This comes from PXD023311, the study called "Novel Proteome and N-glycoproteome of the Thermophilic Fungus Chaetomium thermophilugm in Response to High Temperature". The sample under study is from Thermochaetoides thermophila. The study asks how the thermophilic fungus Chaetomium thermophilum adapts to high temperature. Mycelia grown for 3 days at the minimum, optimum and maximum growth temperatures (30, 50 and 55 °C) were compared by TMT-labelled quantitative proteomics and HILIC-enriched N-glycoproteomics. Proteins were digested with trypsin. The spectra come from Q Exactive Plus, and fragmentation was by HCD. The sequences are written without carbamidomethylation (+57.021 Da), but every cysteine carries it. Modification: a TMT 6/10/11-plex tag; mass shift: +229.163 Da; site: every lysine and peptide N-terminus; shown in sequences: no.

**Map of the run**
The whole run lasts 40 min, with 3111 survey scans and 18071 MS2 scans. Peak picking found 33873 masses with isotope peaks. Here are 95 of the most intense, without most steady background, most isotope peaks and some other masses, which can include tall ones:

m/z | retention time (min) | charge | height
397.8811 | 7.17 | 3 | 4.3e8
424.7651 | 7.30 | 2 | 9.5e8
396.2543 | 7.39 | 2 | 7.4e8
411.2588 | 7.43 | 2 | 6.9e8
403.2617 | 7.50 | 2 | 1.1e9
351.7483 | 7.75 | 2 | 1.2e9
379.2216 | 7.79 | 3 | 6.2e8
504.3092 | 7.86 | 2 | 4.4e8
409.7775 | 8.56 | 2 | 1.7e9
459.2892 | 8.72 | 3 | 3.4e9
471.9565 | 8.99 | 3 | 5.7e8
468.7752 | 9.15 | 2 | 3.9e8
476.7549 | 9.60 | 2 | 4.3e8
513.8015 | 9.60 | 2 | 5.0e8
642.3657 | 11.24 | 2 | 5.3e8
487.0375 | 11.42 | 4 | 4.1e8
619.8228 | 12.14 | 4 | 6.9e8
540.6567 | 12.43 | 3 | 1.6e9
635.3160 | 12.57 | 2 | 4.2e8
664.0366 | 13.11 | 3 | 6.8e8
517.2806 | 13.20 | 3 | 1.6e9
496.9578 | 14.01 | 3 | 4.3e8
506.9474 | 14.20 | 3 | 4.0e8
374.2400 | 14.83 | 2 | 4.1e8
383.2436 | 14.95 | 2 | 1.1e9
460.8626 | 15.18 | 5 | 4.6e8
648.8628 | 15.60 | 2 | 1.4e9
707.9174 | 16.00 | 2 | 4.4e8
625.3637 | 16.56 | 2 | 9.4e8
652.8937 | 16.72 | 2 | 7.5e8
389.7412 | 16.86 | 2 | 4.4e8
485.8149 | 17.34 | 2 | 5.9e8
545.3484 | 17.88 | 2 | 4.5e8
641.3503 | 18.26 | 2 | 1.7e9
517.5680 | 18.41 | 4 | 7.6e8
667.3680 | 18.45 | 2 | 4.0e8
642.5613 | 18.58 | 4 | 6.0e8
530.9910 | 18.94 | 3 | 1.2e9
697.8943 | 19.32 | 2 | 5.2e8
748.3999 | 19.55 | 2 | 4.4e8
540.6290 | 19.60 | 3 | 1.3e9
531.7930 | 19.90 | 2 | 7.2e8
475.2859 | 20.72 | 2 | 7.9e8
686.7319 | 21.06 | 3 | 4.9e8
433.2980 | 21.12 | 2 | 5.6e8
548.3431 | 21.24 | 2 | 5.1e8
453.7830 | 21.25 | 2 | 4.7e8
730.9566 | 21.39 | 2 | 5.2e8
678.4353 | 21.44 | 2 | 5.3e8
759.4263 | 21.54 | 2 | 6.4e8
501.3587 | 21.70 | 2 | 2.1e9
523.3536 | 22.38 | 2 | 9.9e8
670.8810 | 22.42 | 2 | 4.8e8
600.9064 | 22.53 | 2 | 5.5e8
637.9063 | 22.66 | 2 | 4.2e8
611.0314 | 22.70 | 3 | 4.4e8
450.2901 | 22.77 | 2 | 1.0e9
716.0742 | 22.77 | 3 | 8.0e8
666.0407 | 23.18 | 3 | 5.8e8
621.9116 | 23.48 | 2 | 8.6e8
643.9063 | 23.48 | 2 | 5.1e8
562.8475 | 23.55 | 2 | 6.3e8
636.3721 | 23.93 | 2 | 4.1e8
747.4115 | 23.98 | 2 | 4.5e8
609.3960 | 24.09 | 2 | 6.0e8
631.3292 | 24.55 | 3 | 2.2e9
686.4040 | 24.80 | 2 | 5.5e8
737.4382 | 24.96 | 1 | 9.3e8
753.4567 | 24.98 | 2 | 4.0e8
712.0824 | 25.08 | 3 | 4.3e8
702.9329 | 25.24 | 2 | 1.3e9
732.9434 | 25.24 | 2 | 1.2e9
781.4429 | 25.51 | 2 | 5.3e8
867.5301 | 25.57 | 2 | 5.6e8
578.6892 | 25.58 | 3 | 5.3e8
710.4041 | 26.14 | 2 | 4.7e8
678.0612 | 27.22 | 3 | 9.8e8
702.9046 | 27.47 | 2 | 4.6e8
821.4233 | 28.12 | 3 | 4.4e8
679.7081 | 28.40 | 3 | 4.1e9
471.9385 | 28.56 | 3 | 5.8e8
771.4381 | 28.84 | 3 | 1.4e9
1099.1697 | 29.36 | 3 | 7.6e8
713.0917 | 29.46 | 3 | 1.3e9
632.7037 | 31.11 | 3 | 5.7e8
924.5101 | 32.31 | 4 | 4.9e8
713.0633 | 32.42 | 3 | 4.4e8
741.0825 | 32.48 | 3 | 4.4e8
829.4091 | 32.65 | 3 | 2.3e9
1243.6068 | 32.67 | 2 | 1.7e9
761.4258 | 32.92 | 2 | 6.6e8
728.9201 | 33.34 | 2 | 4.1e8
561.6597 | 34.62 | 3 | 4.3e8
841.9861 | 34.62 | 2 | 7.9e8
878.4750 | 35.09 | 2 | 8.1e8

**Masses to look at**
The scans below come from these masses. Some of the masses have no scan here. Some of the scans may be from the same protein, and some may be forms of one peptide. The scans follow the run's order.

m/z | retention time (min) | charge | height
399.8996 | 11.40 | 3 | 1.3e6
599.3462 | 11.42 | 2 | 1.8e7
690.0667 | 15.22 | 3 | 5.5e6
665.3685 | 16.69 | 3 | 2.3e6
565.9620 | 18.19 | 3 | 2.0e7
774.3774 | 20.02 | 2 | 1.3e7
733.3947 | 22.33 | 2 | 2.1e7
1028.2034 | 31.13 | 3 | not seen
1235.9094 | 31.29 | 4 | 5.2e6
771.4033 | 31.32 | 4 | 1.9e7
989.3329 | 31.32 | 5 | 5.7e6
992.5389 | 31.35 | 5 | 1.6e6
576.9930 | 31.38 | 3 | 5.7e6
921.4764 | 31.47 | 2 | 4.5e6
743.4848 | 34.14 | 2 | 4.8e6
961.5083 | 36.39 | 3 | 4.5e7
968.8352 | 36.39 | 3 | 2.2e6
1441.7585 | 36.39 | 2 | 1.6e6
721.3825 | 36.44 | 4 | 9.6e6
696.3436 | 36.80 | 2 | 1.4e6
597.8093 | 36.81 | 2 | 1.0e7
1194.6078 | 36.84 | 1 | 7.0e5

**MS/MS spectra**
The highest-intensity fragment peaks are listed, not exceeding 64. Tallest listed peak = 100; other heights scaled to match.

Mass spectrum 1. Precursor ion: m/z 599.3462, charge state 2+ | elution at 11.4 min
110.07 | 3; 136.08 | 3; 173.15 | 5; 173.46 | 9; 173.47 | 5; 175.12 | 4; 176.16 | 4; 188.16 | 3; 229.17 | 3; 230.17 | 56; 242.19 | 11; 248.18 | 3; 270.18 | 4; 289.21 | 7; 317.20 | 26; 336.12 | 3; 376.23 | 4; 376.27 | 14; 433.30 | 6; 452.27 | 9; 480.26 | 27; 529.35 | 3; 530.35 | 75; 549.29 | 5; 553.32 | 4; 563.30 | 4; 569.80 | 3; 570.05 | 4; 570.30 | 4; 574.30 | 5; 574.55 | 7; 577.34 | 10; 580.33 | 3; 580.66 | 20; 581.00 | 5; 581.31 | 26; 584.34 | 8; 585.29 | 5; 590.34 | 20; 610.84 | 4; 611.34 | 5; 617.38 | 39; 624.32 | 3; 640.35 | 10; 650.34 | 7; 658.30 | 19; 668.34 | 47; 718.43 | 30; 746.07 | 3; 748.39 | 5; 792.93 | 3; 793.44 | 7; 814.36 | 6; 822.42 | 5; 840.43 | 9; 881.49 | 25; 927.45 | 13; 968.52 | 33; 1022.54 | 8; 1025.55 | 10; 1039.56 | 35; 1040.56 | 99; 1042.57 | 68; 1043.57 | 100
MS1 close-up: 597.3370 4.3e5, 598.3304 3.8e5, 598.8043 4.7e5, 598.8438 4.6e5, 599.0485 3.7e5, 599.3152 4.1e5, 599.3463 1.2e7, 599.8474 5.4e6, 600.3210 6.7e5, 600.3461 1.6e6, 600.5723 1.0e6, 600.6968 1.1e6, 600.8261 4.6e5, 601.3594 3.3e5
Leading candidate: SYTSPGK (99%)
From: Phosphotransferase (CTHT_0014980, G0S1V6, Chaetomium thermophilum)
Peak labels: imm Y at 136.08 | intact tag at 230.17 | a1 at 289.21 | b1 at 317.20 | y1 at 376.27 | y2 at 433.30 | a2 at 452.27 | b2 at 480.26 | y3 at 530.35 | a3 at 553.32 | b3-18 at 563.30 | b3 at 581.31 | prec-18(2+) at 590.34 | y4 at 617.38 | a4 at 640.35 | b4-18 at 650.34 | b4 at 668.34 | y5 at 718.43 | b6 at 822.42 | y6 at 881.49

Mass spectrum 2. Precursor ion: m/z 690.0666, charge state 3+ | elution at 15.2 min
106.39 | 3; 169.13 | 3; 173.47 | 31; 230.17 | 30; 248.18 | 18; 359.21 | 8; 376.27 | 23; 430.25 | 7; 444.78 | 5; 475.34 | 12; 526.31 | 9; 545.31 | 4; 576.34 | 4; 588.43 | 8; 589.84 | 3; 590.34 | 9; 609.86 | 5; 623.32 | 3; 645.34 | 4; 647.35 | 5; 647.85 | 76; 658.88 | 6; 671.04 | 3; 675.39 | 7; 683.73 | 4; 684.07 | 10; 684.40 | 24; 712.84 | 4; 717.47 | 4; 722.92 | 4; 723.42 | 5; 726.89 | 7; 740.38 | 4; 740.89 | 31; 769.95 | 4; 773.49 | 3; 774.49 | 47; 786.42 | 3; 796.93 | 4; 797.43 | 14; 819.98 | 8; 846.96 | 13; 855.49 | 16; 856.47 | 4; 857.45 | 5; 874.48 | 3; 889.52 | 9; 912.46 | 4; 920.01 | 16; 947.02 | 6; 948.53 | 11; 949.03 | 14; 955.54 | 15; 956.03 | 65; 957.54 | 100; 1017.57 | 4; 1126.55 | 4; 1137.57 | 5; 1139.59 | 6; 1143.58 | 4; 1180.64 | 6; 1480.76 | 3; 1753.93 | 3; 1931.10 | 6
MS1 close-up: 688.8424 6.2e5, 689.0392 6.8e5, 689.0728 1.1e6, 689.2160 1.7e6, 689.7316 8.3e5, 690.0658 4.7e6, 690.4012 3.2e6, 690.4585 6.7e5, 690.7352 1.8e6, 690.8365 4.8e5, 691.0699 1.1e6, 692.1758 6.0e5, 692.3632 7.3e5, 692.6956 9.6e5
Leading candidate: EATKYQDGEIVK (99%)
From: Mitochondrial import inner membrane translocase subunit TIM50 (CTHT_0074700, G0SI68, Chaetomium thermophilum)
Peak labels: intact tag at 230.17 | b1 at 359.21 | y1 at 376.27 | b2 at 430.25 | b4(2+) at 444.78 | y2 at 475.34 | b5(2+) at 526.31 | y3 at 588.43 | b6(2+) at 590.34 | b7(2+) at 647.85 | prec-18(3+) at 684.07 | prec-17(3+) at 684.40 | y4 at 717.47 | b9(2+) at 740.89 | y5 at 774.49 | b10(2+) at 797.43 | y10(2+) at 819.98 | b11(2+) at 846.96 | y11(2+) at 855.49 | y6 at 889.52 | y7 at 1017.57 | y8 at 1180.64 | b9 at 1480.76

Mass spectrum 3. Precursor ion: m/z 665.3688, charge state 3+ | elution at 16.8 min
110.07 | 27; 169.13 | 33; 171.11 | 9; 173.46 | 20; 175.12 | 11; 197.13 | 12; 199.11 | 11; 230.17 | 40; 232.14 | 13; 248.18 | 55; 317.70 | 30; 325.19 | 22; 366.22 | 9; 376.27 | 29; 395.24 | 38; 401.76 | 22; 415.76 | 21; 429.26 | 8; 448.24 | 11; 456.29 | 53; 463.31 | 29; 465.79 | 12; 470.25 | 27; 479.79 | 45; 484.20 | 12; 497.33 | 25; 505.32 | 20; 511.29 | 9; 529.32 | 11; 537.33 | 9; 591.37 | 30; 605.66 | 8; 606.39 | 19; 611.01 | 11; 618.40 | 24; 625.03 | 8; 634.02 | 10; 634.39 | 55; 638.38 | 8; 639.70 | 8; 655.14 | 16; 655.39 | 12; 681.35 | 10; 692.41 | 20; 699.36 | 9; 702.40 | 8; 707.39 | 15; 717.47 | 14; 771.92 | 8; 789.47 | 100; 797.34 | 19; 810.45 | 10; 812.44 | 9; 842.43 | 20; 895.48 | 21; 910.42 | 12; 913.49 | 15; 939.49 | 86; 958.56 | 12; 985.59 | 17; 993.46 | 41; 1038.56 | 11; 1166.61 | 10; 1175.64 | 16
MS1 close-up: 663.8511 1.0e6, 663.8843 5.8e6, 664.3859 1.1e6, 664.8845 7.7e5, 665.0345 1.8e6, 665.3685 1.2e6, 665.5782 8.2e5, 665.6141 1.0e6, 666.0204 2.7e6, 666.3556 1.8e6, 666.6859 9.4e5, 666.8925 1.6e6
Leading candidate: unidentified

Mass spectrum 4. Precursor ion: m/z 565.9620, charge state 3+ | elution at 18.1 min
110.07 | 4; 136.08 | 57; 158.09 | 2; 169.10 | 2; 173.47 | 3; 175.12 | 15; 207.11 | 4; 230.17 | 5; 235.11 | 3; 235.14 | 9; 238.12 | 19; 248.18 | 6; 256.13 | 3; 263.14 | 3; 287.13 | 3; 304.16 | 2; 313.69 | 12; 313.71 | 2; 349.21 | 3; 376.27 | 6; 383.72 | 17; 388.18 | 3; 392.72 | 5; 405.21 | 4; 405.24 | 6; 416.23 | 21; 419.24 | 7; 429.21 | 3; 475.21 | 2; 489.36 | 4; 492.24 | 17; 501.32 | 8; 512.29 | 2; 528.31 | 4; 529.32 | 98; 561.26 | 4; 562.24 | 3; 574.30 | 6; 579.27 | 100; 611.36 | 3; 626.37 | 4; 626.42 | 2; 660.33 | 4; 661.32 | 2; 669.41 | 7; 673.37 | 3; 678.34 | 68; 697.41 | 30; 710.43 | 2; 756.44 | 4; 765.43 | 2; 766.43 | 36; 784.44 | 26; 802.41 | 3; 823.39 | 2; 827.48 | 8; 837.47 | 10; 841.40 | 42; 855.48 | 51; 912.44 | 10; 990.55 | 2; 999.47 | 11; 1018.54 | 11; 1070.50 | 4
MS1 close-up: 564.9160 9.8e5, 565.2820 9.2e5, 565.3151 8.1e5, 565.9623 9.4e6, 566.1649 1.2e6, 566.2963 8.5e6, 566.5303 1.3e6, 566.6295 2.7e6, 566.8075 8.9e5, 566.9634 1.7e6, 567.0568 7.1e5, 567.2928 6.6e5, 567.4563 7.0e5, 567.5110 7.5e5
Leading candidate: GELPASAYVSSTER (99%)
From: Mitochondrial import inner membrane translocase subunit TIM50 (CTHT_0074700, G0SI68, Chaetomium thermophilum)
Peak labels: imm Y at 136.08 | y1-17 at 158.09 | internal PA at 169.10 | y1 at 175.12 | internal AY-28 at 207.11 | intact tag at 230.17 | internal AY at 235.11 | internal YV-28 at 235.14 | internal PAS-18 at 238.12 | internal PAS at 256.13 | internal YV at 263.14 | y2-17 at 287.13 | y2 at 304.16 | y3-17 at 388.18 | y3 at 405.21 | b2 at 416.23 | y4-17 at 475.21 | y4 at 492.24 | a3 at 501.32 | b3 at 529.32 | y5-18 at 561.26 | y5-17 at 562.24 | y5 at 579.27 | b4 at 626.37 | y6-18 at 660.33 | a5 at 669.41 | y6 at 678.34 | b5 at 697.41 | a6 at 756.44 | b6-18 at 766.43 | b6 at 784.44 | y7-18 at 823.39 | a7 at 827.48 | b7-18 at 837.47 | y7 at 841.40 | b7 at 855.48 | y8 at 912.44 | a8 at 990.55 | y9 at 999.47 | b8 at 1018.54 | y10 at 1070.50

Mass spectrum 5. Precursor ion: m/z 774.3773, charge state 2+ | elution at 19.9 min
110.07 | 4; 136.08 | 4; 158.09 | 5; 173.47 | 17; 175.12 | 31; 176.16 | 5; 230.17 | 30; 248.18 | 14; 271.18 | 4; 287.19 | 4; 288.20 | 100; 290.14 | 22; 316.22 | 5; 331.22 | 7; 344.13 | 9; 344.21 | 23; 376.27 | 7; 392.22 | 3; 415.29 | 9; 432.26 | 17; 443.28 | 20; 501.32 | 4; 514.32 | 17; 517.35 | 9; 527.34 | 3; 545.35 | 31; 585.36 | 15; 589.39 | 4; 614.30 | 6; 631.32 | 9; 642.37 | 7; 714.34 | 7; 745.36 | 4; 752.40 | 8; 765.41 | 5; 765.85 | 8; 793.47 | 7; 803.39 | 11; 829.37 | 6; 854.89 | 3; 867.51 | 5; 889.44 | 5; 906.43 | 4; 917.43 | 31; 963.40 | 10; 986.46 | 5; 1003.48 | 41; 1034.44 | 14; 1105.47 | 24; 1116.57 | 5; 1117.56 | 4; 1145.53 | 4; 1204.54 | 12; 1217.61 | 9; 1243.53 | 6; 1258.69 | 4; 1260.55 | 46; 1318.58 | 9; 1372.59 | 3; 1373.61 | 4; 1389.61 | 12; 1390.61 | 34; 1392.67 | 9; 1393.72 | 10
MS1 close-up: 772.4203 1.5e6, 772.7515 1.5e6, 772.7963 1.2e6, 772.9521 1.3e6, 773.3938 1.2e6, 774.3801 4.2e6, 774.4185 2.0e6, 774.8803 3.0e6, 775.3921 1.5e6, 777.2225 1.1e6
Leading candidate: not identified
Some peaks fit a peptide that may have been co-isolated: TTIPPQYLDDR (2+, m/z 774.41): y1 at 175.12 | y2 at 290.14 | b2 at 432.26 | b3 at 545.35 | b6 at 867.51 | y7 at 906.43 | y8 at 1003.48 | y9 at 1116.57 | y10 at 1217.61 | b9 at 1258.69

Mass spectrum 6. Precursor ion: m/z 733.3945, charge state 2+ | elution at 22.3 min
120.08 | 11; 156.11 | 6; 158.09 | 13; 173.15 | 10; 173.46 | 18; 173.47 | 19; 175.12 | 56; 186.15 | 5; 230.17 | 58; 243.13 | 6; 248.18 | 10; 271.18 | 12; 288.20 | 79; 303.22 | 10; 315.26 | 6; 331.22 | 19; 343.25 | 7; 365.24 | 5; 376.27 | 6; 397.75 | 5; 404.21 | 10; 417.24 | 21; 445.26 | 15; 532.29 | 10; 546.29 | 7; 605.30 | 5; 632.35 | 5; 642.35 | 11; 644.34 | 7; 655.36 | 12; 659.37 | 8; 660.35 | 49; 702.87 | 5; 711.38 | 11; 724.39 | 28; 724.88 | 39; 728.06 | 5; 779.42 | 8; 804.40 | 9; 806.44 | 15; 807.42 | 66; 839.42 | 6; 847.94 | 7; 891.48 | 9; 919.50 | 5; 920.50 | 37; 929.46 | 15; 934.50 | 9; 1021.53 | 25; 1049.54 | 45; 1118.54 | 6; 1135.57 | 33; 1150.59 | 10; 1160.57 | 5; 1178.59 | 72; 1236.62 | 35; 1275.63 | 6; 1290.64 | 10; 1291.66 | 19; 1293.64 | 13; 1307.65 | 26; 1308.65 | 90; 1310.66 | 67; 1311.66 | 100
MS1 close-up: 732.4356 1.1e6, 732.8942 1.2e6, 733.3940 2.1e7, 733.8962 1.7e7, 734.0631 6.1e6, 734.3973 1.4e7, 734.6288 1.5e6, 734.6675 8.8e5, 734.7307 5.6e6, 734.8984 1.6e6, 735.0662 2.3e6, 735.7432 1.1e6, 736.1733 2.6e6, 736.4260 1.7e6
Leading candidate: TNSQFIEELR (99%)
From: Phosphotransferase (CTHT_0014980, G0S1V6, Chaetomium thermophilum)
Peak labels: imm F at 120.08 | y1-17 at 158.09 | y1 at 175.12 | intact tag at 230.17 | internal IE at 243.13 | y2-17 at 271.18 | y2 at 288.20 | a1 at 303.22 | b1 at 331.22 | y3 at 417.24 | b2 at 445.26 | b3 at 532.29 | y4 at 546.29 | a4 at 632.35 | y5 at 659.37 | b4 at 660.35 | prec-18(2+) at 724.39 | prec-17(2+) at 724.88 | a5 at 779.42 | y6 at 806.44 | b5 at 807.42 | b6 at 920.50 | y7 at 934.50 | y8 at 1021.53 | b7 at 1049.54 | y9-17 at 1118.54 | y9 at 1135.57 | a8 at 1150.59 | b8-18 at 1160.57 | b8 at 1178.59 | b9 at 1291.66

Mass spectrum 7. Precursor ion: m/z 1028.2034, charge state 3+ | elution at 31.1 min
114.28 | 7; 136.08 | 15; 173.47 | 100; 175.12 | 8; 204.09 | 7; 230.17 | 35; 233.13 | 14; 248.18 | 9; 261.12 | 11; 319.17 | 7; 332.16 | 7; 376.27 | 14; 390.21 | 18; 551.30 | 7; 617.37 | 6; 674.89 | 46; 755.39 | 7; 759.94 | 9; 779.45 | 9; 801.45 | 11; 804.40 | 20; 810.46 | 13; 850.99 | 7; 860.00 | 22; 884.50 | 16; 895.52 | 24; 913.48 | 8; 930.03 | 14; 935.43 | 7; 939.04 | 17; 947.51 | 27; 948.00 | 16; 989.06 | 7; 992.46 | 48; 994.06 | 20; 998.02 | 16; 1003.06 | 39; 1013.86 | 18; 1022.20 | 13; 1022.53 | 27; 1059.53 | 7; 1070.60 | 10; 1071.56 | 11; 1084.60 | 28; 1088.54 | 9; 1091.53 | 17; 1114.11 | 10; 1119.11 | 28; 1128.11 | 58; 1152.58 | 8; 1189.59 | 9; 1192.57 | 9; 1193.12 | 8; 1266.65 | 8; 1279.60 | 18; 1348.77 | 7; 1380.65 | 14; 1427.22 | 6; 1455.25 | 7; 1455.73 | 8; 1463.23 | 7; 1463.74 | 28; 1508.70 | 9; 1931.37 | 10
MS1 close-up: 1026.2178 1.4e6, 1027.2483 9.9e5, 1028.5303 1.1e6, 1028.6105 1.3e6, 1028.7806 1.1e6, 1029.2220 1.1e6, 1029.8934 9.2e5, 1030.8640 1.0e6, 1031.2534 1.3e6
Leading candidate: SSFFGWFTPSEKEESVSTQSK (90%)
From: Mitochondrial import inner membrane translocase subunit TIM50 (CTHT_0074700, G0SI68, Chaetomium thermophilum)
Peak labels: intact tag at 230.17 | y1 at 376.27 | b3 at 551.30 | b5 at 755.39 | y5 at 779.45 | y13(2+) at 947.51 | y14(2+) at 998.02 | prec-18(3+) at 1022.20 | prec-17(3+) at 1022.53 | b14(2+) at 1059.53 | y15(2+) at 1071.56 | b7 at 1088.54 | b16(2+) at 1152.58 | b8 at 1189.59 | y17(2+) at 1193.12 | y18(2+) at 1266.65

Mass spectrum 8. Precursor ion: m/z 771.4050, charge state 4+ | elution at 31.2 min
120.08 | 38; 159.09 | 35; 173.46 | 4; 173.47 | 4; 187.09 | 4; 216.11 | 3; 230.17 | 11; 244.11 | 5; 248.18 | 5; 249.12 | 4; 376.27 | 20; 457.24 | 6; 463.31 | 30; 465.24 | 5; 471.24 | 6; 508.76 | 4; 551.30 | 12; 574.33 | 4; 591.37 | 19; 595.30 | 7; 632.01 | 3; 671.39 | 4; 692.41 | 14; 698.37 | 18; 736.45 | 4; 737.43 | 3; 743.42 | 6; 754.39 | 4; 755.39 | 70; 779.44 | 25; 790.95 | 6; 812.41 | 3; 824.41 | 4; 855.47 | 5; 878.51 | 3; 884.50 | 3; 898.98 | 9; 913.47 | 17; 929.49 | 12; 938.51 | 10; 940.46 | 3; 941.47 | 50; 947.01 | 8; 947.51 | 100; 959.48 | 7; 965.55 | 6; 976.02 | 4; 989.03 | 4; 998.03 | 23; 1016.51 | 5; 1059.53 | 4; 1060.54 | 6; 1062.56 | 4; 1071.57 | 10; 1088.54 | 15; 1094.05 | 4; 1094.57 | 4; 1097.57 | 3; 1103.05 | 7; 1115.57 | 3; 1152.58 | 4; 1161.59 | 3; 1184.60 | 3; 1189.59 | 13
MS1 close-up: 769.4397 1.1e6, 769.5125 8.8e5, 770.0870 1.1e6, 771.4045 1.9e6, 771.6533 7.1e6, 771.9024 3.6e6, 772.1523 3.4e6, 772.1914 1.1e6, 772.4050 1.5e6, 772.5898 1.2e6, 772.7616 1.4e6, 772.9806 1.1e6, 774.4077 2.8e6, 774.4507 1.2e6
The same neutral mass as scan 7, in a different charge state and at about the same time. Recurring here: scan 7's b8, b14(2+), b16(2+), y1, y5, y13(2+), y14(2+) and y15(2+).
Leading candidate: SSFFGWFTPSEKEESVSTQSK (99%)
From: Mitochondrial import inner membrane translocase subunit TIM50 (CTHT_0074700, G0SI68, Chaetomium thermophilum)
Peak labels: imm F at 120.08 | imm W at 159.09 | internal GW-28 at 216.11 | intact tag at 230.17 | internal GW at 244.11 | internal FT at 249.12 | y1 at 376.27 | y2 at 463.31 | b3 at 551.30 | y3-17 at 574.33 | y3 at 591.37 | y13(3+) at 632.01 | internal PSEK at 671.39 | y4 at 692.41 | b4 at 698.37 | b5 at 755.39 | y5 at 779.44 | y10(2+) at 790.95 | y11(2+) at 855.47 | y6 at 878.51 | y12(2+) at 898.98 | a6 at 913.47 | y13-18(2+) at 938.51 | b6 at 941.47 | y13(2+) at 947.51 | y7 at 965.55 | y14-18(2+) at 989.03 | y14(2+) at 998.03 | b14(2+) at 1059.53 | a7 at 1060.54 | y15-18(2+) at 1062.56 | y15(2+) at 1071.57 | b7 at 1088.54 | b15-18(2+) at 1094.05 | b15(2+) at 1103.05 | b16(2+) at 1152.58 | a8 at 1161.59 | y17-17(2+) at 1184.60 | b8 at 1189.59

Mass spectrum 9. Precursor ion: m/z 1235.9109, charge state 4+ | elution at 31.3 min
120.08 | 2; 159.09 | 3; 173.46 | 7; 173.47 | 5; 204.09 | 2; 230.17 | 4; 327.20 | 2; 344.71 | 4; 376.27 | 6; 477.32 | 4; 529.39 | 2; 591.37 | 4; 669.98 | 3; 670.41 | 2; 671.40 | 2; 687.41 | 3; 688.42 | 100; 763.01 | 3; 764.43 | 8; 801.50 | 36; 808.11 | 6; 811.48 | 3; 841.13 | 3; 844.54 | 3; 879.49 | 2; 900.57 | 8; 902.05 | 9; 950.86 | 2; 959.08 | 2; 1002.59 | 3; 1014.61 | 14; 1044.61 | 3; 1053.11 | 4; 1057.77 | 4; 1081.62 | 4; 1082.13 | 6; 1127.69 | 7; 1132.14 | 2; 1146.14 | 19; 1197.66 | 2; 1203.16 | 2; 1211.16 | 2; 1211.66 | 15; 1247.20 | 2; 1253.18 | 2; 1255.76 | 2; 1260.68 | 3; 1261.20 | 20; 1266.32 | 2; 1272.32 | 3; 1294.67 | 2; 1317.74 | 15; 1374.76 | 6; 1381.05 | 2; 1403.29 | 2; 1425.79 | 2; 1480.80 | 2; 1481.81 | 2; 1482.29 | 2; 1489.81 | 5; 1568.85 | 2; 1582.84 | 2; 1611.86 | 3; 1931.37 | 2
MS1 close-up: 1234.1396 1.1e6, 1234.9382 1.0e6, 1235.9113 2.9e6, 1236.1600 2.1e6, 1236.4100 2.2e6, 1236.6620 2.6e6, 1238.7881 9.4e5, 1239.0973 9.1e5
Leading candidate: LKKPLAGEYDNSTGEMVINTEWGSFDNQLNVLPNTK via the M+1 peak (90%); else LKKPLAGEYDNSTGEMVINTEWGSFDN[+0.9840]QLNVLPNTK (5%)
Either deamidation, or the instrument picked a heavier isotope.
From: Phosphotransferase (CTHT_0014980, G0S1V6, Chaetomium thermophilum)
Peak labels, assuming the first: imm F at 120.08 | imm W at 159.09 | intact tag at 230.17 | internal VIN at 327.20 | y4(2+) at 344.71 | y1 at 376.27 | y2 at 477.32 | b3(2+) at 529.39 | y3 at 591.37 | b6(2+) at 669.98 | y4-18 at 670.41 | y4 at 688.42 | b8(2+) at 763.01 | b15(3+) at 764.43 | y5 at 801.50 | b16(3+) at 808.11 | b17(3+) at 841.13 | b9(2+) at 844.54 | y6 at 900.57 | b10(2+) at 902.05 | b11(2+) at 959.08 | b12(2+) at 1002.59 | y7 at 1014.61 | b13-17(2+) at 1044.61 | b13(2+) at 1053.11 | b3 at 1057.77 | b14(2+) at 1081.62 | b14(2+) 13C at 1082.13 | y8 at 1127.69 | b15(2+) at 1146.14 | b16(2+) at 1211.66 | y9 at 1255.76 | b17(2+) at 1261.20 | b18(2+) at 1317.74 | b19(2+) at 1374.76 | b21-18(2+) at 1480.80 | b21(2+) at 1489.81 | b22(2+) at 1582.84

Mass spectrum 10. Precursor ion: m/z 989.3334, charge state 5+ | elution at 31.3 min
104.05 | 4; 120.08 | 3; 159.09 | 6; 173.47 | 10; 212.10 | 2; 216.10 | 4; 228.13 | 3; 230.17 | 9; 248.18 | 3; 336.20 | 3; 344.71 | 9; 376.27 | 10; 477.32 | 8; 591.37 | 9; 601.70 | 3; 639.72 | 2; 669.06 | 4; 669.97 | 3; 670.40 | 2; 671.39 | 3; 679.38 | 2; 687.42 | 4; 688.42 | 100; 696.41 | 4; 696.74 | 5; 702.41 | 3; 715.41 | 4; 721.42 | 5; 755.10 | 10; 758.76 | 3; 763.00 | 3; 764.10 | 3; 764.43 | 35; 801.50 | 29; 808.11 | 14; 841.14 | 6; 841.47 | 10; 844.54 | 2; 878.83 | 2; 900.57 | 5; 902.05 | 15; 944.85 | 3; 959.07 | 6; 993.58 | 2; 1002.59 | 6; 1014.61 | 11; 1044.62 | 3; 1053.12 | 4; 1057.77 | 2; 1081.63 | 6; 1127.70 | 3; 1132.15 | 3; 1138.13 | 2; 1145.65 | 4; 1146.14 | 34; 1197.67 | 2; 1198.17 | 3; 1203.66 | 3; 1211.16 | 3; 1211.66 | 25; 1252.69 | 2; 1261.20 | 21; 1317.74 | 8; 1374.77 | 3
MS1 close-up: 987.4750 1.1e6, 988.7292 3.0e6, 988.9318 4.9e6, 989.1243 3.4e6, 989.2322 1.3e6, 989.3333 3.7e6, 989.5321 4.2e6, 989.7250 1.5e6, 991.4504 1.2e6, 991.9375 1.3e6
Leading candidate: LKKPLAGEYDNSTGEMVINTEWGSFDNQLNVLPNTK via the M+3 peak (95%)
From: Phosphotransferase (CTHT_0014980, G0S1V6, Chaetomium thermophilum)
Peak labels: imm M at 104.05 | imm F at 120.08 | imm W at 159.09 | internal PN at 212.10 | internal NT at 216.10 | internal IN at 228.13 | intact tag at 230.17 | y4-17(2+) at 336.20 | y4(2+) at 344.71 | y1 at 376.27 | y2 at 477.32 | y3 at 591.37 | b10(3+) at 601.70 | b11(3+) at 639.72 | b6(2+) at 669.97 | y4-18 at 670.40 | y4-17 at 671.39 | y4 at 688.42 | b13(3+) at 702.41 | b14(3+) at 721.42 | b8(2+) at 763.00 | b15(3+) at 764.43 | y5 at 801.50 | b16(3+) at 808.11 | b17(3+) at 841.14 | b17(3+) 13C at 841.47 | b9(2+) at 844.54 | b18(3+) at 878.83 | y6 at 900.57 | b10(2+) at 902.05 | b11(2+) at 959.07 | b12-18(2+) at 993.58 | b12(2+) at 1002.59 | y7 at 1014.61 | b13(2+) at 1053.12 | b3 at 1057.77 | b14(2+) at 1081.63 | y8 at 1127.70 | b15(2+) at 1146.14 | b16(2+) at 1211.66 | b17-17(2+) at 1252.69 | b17(2+) at 1261.20 | b18(2+) at 1317.74 | b19(2+) at 1374.77

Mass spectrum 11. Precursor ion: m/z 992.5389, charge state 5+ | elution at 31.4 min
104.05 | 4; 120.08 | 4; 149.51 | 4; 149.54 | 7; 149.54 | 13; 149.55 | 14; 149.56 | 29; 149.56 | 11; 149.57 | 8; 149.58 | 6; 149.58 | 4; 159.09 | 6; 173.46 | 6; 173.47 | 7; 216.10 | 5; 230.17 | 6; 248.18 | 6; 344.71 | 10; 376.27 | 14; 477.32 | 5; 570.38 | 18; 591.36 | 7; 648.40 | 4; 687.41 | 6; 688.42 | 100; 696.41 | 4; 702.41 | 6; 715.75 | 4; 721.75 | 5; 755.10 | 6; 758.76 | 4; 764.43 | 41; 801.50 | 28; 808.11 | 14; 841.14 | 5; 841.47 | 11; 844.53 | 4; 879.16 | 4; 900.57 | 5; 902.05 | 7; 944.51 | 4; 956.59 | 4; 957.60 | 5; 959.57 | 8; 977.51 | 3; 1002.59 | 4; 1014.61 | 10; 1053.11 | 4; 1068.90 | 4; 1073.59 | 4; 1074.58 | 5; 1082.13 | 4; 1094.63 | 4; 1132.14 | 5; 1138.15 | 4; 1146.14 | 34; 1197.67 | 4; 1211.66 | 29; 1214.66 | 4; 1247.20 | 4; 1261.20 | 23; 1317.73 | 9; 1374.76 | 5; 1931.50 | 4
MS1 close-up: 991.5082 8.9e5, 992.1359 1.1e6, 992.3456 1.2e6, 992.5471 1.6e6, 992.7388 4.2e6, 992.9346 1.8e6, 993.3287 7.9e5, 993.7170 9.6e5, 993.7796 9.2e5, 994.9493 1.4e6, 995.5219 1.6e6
Leading candidate: LKKPLAGEYDNSTGEMVINTEW[+15.9949]GSFDNQLNVLPNTK via the M+3 peak (90%)
From: Phosphotransferase (CTHT_0014980, G0S1V6, Chaetomium thermophilum)
Peak labels: imm M at 104.05 | imm F at 120.08 | imm W at 159.09 | internal NT at 216.10 | intact tag at 230.17 | y4(2+) at 344.71 | y1 at 376.27 | y2 at 477.32 | y3 at 591.36 | y4 at 688.42 | b13(3+) at 702.41 | b15(3+) at 764.43 | y5 at 801.50 | b16(3+) at 808.11 | b17(3+) at 841.14 | b17(3+) 13C at 841.47 | b9(2+) at 844.53 | y6 at 900.57 | b10(2+) at 902.05 | b12(2+) at 1002.59 | y7 at 1014.61 | b13(2+) at 1053.11 | b15(2+) at 1146.14 | b16(2+) at 1211.66 | b17(2+) at 1261.20 | b18(2+) at 1317.73 | b19(2+) at 1374.76

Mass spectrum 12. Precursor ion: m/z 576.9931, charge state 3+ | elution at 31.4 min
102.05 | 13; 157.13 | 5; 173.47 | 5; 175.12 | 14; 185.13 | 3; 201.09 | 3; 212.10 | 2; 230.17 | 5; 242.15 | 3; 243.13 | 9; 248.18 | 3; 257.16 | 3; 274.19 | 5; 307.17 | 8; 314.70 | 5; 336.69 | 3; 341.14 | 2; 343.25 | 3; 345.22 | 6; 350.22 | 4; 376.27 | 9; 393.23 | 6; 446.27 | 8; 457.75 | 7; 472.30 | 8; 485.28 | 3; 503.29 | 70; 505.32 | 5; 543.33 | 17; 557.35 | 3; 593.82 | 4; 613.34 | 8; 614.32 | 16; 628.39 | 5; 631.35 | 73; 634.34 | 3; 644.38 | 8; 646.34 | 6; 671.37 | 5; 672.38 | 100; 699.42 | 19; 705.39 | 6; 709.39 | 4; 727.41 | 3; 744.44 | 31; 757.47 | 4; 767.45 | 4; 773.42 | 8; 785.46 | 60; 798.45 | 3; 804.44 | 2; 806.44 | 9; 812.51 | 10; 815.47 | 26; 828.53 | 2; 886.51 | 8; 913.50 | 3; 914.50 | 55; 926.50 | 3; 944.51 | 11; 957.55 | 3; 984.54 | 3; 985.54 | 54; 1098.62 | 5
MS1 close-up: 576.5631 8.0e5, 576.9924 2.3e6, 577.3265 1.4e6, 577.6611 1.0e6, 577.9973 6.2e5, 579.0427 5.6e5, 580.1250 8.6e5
Leading candidate: LEAELEALQGTAVR (99%)
From: Putative GTP binding protein (CTHT_0061230, G0SF92, Chaetomium thermophilum)
Peak labels: imm E at 102.05 | internal AL-28 at 157.13 | y1 at 175.12 | internal AL at 185.13 | internal EA at 201.09 | intact tag at 230.17 | internal LQ at 242.15 | internal EL at 243.13 | y2-17 at 257.16 | y2 at 274.19 | y6-18(2+) at 307.17 | b1 at 343.25 | y3 at 345.22 | y4 at 446.27 | b2 at 472.30 | y5-18 at 485.28 | y5 at 503.29 | b3 at 543.33 | y6-18 at 613.34 | y6-17 at 614.32 | y6 at 631.35 | a4 at 644.38 | b4 at 672.38 | y7-17 at 727.41 | y7 at 744.44 | a5 at 757.47 | b5-18 at 767.45 | b5 at 785.46 | y8-17 at 798.45 | y8 at 815.47 | a6 at 886.51 | b6 at 914.50 | y9-18 at 926.50 | y9 at 944.51 | a7 at 957.55 | b7 at 985.54 | b8 at 1098.62

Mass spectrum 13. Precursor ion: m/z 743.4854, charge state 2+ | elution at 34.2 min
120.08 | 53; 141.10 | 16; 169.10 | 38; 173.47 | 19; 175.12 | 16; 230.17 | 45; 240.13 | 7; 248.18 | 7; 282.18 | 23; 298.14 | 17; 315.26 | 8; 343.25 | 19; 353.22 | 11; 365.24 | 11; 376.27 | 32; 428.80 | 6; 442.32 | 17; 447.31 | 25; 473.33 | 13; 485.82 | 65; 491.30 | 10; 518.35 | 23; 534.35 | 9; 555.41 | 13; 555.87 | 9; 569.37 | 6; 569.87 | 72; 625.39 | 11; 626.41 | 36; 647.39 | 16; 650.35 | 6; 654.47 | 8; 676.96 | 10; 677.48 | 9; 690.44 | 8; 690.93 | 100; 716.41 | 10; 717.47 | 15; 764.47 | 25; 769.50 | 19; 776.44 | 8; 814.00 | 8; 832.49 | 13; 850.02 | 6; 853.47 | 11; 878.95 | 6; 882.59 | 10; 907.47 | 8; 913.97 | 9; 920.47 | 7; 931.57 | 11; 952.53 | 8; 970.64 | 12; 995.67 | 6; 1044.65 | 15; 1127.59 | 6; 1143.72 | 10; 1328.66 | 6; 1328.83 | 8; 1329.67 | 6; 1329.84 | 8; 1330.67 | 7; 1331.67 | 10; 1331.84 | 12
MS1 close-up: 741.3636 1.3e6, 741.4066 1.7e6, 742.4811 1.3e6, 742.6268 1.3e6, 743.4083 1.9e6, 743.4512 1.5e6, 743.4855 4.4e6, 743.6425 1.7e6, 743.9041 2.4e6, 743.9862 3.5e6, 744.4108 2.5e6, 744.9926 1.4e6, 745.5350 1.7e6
Leading candidate: LVLVDLIKD (99%)
From: Phosphotransferase (CTHT_0014980, G0S1V6, Chaetomium thermophilum)
Peak labels: intact tag at 230.17 | a1 at 315.26 | b1 at 343.25 | b2 at 442.32 | y2 at 491.30 | b3 at 555.41 | b4 at 654.47 | b8(2+) at 676.96 | y4 at 717.47 | b5 at 769.50 | y5 at 832.49 | b6 at 882.59 | y6 at 931.57 | b7 at 995.67 | y7 at 1044.65 | y8 at 1143.72

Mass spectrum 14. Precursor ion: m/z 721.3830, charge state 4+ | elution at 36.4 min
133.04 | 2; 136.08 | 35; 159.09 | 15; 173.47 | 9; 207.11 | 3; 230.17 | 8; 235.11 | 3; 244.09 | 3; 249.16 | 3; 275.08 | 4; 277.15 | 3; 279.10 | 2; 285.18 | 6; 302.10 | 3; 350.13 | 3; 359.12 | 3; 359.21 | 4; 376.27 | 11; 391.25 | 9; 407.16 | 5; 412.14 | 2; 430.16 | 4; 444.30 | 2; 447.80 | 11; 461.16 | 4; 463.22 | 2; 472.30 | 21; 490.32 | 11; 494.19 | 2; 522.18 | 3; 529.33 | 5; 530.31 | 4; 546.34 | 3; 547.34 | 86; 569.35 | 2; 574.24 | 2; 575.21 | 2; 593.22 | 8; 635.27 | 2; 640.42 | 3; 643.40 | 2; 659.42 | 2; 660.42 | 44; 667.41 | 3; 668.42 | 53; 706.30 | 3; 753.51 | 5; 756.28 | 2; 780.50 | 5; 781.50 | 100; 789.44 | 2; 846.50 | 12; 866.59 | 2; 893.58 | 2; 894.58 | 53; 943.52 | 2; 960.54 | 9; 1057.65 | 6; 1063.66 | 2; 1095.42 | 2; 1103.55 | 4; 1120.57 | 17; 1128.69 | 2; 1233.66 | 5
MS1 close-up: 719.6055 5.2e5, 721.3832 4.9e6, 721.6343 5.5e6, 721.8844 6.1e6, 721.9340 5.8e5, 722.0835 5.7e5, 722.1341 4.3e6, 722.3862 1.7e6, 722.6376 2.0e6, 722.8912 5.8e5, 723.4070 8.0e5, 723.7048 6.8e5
Leading candidate: EIPVLIYAGDADYICNWLGNK (99%)
From: Carboxypeptidase (CTHT_0026440, G0S6J5, Chaetomium thermophilum)
Peak labels: imm C(cam) at 133.04 | imm Y at 136.08 | imm W at 159.09 | internal YA-28 at 207.11 | intact tag at 230.17 | internal YA at 235.11 | internal AGD at 244.09 | internal IY-28 at 249.16 | internal CN at 275.08 | internal IY at 277.15 | internal DY at 279.10 | internal DAD at 302.10 | internal ADY at 350.13 | internal GDAD at 359.12 | b1 at 359.21 | y1 at 376.27 | internal YAGD at 407.16 | a2 at 444.30 | internal CNW at 461.16 | internal ADYI at 463.22 | b2 at 472.30 | y2 at 490.32 | y3-18 at 529.33 | y3-17 at 530.31 | y3 at 547.34 | b3 at 569.35 | internal ICNW at 574.24 | a4 at 640.42 | y4-17 at 643.40 | y4 at 660.42 | b4 at 668.42 | a5 at 753.51 | b5 at 781.50 | y5 at 846.50 | a6 at 866.59 | b6 at 894.58 | y6-17 at 943.52 | y6 at 960.54 | b7 at 1057.65 | y7-17 at 1103.55 | y7 at 1120.57 | b8 at 1128.69 | y8 at 1233.66

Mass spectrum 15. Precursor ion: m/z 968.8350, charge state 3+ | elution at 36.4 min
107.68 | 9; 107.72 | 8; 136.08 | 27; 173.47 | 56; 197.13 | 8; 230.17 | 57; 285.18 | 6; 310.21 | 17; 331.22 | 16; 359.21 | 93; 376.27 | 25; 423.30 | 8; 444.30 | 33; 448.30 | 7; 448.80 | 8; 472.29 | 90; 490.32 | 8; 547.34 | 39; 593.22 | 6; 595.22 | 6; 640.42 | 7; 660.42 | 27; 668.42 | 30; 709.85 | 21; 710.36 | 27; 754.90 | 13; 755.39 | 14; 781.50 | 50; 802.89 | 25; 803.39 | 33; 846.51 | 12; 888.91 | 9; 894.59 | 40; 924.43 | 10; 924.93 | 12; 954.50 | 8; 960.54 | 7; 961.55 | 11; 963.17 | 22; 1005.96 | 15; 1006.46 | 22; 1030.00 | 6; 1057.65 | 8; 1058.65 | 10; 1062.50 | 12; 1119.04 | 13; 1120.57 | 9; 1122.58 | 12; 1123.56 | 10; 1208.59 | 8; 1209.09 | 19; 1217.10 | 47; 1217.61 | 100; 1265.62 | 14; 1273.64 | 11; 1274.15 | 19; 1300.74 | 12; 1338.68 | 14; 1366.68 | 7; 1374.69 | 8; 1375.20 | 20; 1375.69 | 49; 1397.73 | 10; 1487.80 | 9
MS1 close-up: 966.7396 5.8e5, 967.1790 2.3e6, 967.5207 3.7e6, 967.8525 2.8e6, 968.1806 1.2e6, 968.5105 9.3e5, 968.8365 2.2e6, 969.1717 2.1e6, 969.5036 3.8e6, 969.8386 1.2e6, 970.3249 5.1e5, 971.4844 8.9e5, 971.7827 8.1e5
Compared with scan 14, this peptide measures about 21.98 Da heavier. The peaks in common include scan 14's b7, y1, y2, y3, y4, y5, y6 and y7.
Leading candidate: EIPVLIYAGDADYICNWLGNK plus a sodium ion in place of a proton (+21.982 Da), site not determined (90%)
From: Carboxypeptidase (CTHT_0026440, G0S6J5, Chaetomium thermophilum)
Peak labels: imm Y at 136.08 | internal PV at 197.13 | intact tag at 230.17 | internal IPV at 310.21 | a1 at 331.22 | b1 at 359.21 | y1 at 376.27 | internal IPVL at 423.30 | a2 at 444.30 | b2 at 472.29 | y2 at 490.32 | y3 at 547.34 | a4 at 640.42 | y4 at 660.42 | b4 at 668.42 | b5 at 781.50 | y11(2+) at 802.89 | y11(2+) 13C at 803.39 | y5 at 846.51 | y13(2+) at 888.91 | b6 at 894.59 | y14(2+) at 924.43 | y14(2+) 13C at 924.93 | y6 at 960.54 | prec-17(3+) at 963.17 | y15(2+) at 1005.96 | y15(2+) 13C at 1006.46 | b7 at 1057.65 | b7 13C at 1058.65 | y16(2+) at 1062.50 | y17(2+) at 1119.04 | y7 at 1120.57 | y19-17(2+) at 1208.59 | y19-17(2+) 13C at 1209.09 | y19(2+) at 1217.10 | y19(2+) 13C at 1217.61 | y20(2+) at 1273.64 | y20(2+) 13C at 1274.15 | b10 at 1300.74

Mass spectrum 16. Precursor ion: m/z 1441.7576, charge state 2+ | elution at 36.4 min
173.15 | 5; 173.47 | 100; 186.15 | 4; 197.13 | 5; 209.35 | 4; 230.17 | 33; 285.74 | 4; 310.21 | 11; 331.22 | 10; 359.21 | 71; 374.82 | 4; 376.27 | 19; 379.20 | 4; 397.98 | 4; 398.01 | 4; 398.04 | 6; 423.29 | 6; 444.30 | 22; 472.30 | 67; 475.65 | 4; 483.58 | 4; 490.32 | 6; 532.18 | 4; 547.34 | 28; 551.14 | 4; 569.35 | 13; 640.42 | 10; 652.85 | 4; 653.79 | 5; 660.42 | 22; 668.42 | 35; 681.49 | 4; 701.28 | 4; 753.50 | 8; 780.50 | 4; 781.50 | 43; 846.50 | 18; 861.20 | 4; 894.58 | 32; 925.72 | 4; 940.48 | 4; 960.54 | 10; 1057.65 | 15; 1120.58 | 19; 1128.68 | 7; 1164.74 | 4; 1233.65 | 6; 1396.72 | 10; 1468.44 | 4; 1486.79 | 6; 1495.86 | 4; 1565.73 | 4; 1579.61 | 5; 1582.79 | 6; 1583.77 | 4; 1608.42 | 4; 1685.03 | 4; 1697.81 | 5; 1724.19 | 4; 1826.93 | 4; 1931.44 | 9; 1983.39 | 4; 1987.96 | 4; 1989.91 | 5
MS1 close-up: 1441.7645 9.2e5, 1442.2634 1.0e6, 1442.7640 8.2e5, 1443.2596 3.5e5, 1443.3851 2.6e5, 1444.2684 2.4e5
Same neutral mass as scan 14, in a different charge state and at about the same time. The peaks in common include scan 14's y1, y2, y3, y4, y5, y6, y7 and y8.
Leading candidate: EIPVLIYAGDADYICNWLGNK (99%)
From: Carboxypeptidase (CTHT_0026440, G0S6J5, Chaetomium thermophilum)
Peak labels: internal PV at 197.13 | intact tag at 230.17 | internal IPV at 310.21 | a1 at 331.22 | b1 at 359.21 | y1 at 376.27 | internal IPVL at 423.29 | a2 at 444.30 | b2 at 472.30 | y2 at 490.32 | y3 at 547.34 | b3 at 569.35 | a4 at 640.42 | y4 at 660.42 | b4 at 668.42 | a5 at 753.50 | b5 at 781.50 | y5 at 846.50 | b6 at 894.58 | y6 at 960.54 | b7 at 1057.65 | y7 at 1120.58 | b8 at 1128.68 | y8 at 1233.65 | y9 at 1396.72 | b12 at 1486.79 | y11 at 1582.79 | y12 at 1697.81

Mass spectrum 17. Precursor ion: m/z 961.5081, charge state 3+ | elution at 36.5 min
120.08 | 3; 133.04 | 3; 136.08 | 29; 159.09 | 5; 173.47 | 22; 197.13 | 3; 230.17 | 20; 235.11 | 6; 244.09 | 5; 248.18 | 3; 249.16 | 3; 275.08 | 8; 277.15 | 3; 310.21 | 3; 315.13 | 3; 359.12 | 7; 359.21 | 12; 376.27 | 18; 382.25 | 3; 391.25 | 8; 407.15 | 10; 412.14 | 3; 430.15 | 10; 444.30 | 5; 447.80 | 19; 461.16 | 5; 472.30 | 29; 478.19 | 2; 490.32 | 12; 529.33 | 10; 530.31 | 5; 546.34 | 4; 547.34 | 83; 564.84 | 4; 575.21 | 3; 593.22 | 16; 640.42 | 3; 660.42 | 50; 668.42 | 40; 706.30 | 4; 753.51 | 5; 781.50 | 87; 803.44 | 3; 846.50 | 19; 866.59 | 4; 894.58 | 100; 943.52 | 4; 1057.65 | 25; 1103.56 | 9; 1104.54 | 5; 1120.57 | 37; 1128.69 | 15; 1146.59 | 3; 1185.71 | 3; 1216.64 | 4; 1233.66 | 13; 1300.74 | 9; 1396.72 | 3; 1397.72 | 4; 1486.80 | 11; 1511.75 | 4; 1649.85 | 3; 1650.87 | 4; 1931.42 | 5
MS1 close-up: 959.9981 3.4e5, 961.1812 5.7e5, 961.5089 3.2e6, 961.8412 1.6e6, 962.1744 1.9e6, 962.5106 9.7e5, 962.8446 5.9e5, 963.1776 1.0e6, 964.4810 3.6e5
The same neutral mass as scan 14, at another charge and at about the same time. Shared peaks include scan 14's b8, y1, y2, y3, y4, y5, y7 and y8.
Leading candidate: EIPVLIYAGDADYICNWLGNK (99%)
From: Carboxypeptidase (CTHT_0026440, G0S6J5, Chaetomium thermophilum)
Peak labels: imm C(cam) at 133.04 | imm Y at 136.08 | imm W at 159.09 | internal PV at 197.13 | intact tag at 230.17 | internal YA at 235.11 | internal AGD at 244.09 | internal IY-28 at 249.16 | internal CN at 275.08 | internal IY at 277.15 | internal IPV at 310.21 | internal AGDA at 315.13 | internal GDAD at 359.12 | b1 at 359.21 | y1 at 376.27 | internal YAGD at 407.15 | a2 at 444.30 | internal CNW at 461.16 | b2 at 472.30 | y2 at 490.32 | y3-18 at 529.33 | y3-17 at 530.31 | y3 at 547.34 | a4 at 640.42 | y4 at 660.42 | b4 at 668.42 | a5 at 753.51 | b5 at 781.50 | y5 at 846.50 | a6 at 866.59 | b6 at 894.58 | y6-17 at 943.52 | b7 at 1057.65 | y7-17 at 1103.56 | y7 at 1120.57 | b8 at 1128.69 | b9 at 1185.71 | y8-17 at 1216.64 | y8 at 1233.66 | b10 at 1300.74 | y9 at 1396.72 | y9 13C at 1397.72 | b12 at 1486.80 | y10 at 1511.75 | b13 at 1649.85 | b13 13C at 1650.87

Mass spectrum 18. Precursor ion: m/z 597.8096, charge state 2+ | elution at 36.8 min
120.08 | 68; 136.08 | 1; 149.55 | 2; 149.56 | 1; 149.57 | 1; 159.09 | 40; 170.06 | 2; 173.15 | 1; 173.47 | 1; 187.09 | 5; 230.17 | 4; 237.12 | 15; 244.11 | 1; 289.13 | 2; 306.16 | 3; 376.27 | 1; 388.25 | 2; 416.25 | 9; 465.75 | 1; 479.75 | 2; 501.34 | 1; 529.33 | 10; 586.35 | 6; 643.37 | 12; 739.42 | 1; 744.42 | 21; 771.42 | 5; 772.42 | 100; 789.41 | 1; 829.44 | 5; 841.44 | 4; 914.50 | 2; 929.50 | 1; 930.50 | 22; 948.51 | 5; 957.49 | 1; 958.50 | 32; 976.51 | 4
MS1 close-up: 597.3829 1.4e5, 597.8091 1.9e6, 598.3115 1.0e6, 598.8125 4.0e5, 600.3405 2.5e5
Leading candidate: WLGGEWFA (99%)
From: Carboxypeptidase (CTHT_0026440, G0S6J5, Chaetomium thermophilum)
Peak labels: imm F at 120.08 | imm W at 159.09 | intact tag at 230.17 | y2 at 237.12 | a1 at 388.25 | b1 at 416.25 | a2 at 501.34 | b2 at 529.33 | b3 at 586.35 | b4 at 643.37 | a5 at 744.42 | b5 at 772.42 | a6 at 930.50 | b6 at 958.50

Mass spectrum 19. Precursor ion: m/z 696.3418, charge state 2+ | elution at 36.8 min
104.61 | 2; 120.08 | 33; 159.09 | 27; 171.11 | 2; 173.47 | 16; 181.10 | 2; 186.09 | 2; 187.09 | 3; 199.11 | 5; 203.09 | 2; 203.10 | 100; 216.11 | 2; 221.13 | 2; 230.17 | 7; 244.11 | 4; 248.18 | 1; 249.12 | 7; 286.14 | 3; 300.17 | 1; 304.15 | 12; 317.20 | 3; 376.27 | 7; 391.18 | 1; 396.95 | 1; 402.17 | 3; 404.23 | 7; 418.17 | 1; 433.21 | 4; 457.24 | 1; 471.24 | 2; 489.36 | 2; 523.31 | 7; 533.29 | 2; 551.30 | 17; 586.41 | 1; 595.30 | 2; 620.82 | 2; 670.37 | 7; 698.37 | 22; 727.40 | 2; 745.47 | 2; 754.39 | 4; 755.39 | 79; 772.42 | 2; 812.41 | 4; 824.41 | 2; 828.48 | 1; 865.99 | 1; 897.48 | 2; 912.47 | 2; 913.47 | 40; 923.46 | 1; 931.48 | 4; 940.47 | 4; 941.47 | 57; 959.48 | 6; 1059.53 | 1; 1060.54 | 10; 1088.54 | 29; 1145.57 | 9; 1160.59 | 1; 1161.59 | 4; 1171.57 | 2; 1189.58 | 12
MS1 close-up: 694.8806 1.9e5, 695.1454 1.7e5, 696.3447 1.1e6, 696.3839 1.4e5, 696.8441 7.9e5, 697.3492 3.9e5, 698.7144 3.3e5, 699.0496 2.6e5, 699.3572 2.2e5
Compared with scan 7, the neutral mass is about 1690.92 Da lighter. Recurring here: scan 7's b3, b5, b7 and b8.
Leading candidate: SSFFGWFTPS (99%)
From: Mitochondrial import inner membrane translocase subunit TIM50 (CTHT_0074700, G0SI68, Chaetomium thermophilum)
Peak labels: imm F at 120.08 | imm W at 159.09 | internal TP-28 at 171.11 | internal TP-18 at 181.10 | internal TP at 199.11 | y2 at 203.10 | internal GW-28 at 216.11 | internal FT-28 at 221.13 | intact tag at 230.17 | internal GW at 244.11 | internal FT at 249.12 | y3-18 at 286.14 | y3 at 304.15 | b1 at 317.20 | internal FGW at 391.18 | b2 at 404.23 | y4-18 at 433.21 | a3 at 523.31 | b3-18 at 533.29 | b3 at 551.30 | a4 at 670.37 | b4 at 698.37 | a5 at 727.40 | b5 at 755.39 | a6 at 913.47 | b6-18 at 923.46 | b6 at 941.47 | a7 at 1060.54 | b7 at 1088.54 | a8 at 1161.59 | b8-18 at 1171.57 | b8 at 1189.58

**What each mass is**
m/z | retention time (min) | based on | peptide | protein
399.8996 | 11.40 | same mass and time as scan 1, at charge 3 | SYTSPGK | Phosphotransferase (G0S1V6)
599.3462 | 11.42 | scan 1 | SYTSPGK | Phosphotransferase (G0S1V6)
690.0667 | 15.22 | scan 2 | EATKYQDGEIVK | Mitochondrial import inner membrane translocase subunit TIM50 (G0SI68)
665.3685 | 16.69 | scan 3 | unknown | -
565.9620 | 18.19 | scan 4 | GELPASAYVSSTER | Mitochondrial import inner membrane translocase subunit TIM50 (G0SI68)
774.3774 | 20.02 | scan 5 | unknown | -
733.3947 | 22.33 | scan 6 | TNSQFIEELR | Phosphotransferase (G0S1V6)
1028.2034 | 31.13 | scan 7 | SSFFGWFTPSEKEESVSTQSK | Mitochondrial import inner membrane translocase subunit TIM50 (G0SI68)
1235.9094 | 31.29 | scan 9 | LKKPLAGEYDNSTGEMVINTEWGSFDNQLNVLPNTK via the M+1 peak | Phosphotransferase (G0S1V6)
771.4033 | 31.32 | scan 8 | SSFFGWFTPSEKEESVSTQSK | Mitochondrial import inner membrane translocase subunit TIM50 (G0SI68)
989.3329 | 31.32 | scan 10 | LKKPLAGEYDNSTGEMVINTEWGSFDNQLNVLPNTK via the M+3 peak | Phosphotransferase (G0S1V6)
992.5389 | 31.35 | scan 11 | LKKPLAGEYDNSTGEMVINTEW[+15.9949]GSFDNQLNVLPNTK via the M+3 peak | Phosphotransferase (G0S1V6)
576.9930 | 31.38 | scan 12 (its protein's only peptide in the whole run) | LEAELEALQGTAVR | Putative GTP binding protein (G0SF92) (rests on one peptide)
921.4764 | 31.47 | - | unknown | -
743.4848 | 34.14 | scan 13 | LVLVDLIKD | Phosphotransferase (G0S1V6)
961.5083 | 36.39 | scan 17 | EIPVLIYAGDADYICNWLGNK | Carboxypeptidase (G0S6J5)
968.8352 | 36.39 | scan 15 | EIPVLIYAGDADYICNWLGNK and a sodium ion in place of a proton (+21.982 Da), position not fixed by the fragments | Carboxypeptidase (G0S6J5)
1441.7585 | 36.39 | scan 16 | EIPVLIYAGDADYICNWLGNK | Carboxypeptidase (G0S6J5)
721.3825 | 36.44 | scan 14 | EIPVLIYAGDADYICNWLGNK | Carboxypeptidase (G0S6J5)
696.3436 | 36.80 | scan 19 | SSFFGWFTPS | Mitochondrial import inner membrane translocase subunit TIM50 (G0SI68)
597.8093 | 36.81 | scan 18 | WLGGEWFA | Carboxypeptidase (G0S6J5)
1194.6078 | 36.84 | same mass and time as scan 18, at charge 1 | WLGGEWFA | Carboxypeptidase (G0S6J5)

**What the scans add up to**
- Scans 1, 6, 9, 10, 11 and 13: 4 peptides of Phosphotransferase (CTHT_0014980, G0S1V6, Chaetomium thermophilum). These scans cover residues 218-224, 248-283, 315-323 and 511-520 of its 547 residues.
- Scans 2, 4, 7, 8 and 19: 4 peptides of Mitochondrial import inner membrane translocase subunit TIM50 (CTHT_0074700, G0SI68, Chaetomium thermophilum). These scans cover residues 138-151, 307-318 and 503-523 of its 525 residues.
- Scans 14, 15, 16, 17 and 18: 2 peptides of Carboxypeptidase (CTHT_0026440, G0S6J5, Chaetomium thermophilum). These scans cover residues 459-479 and 546-553 of its 554 residues.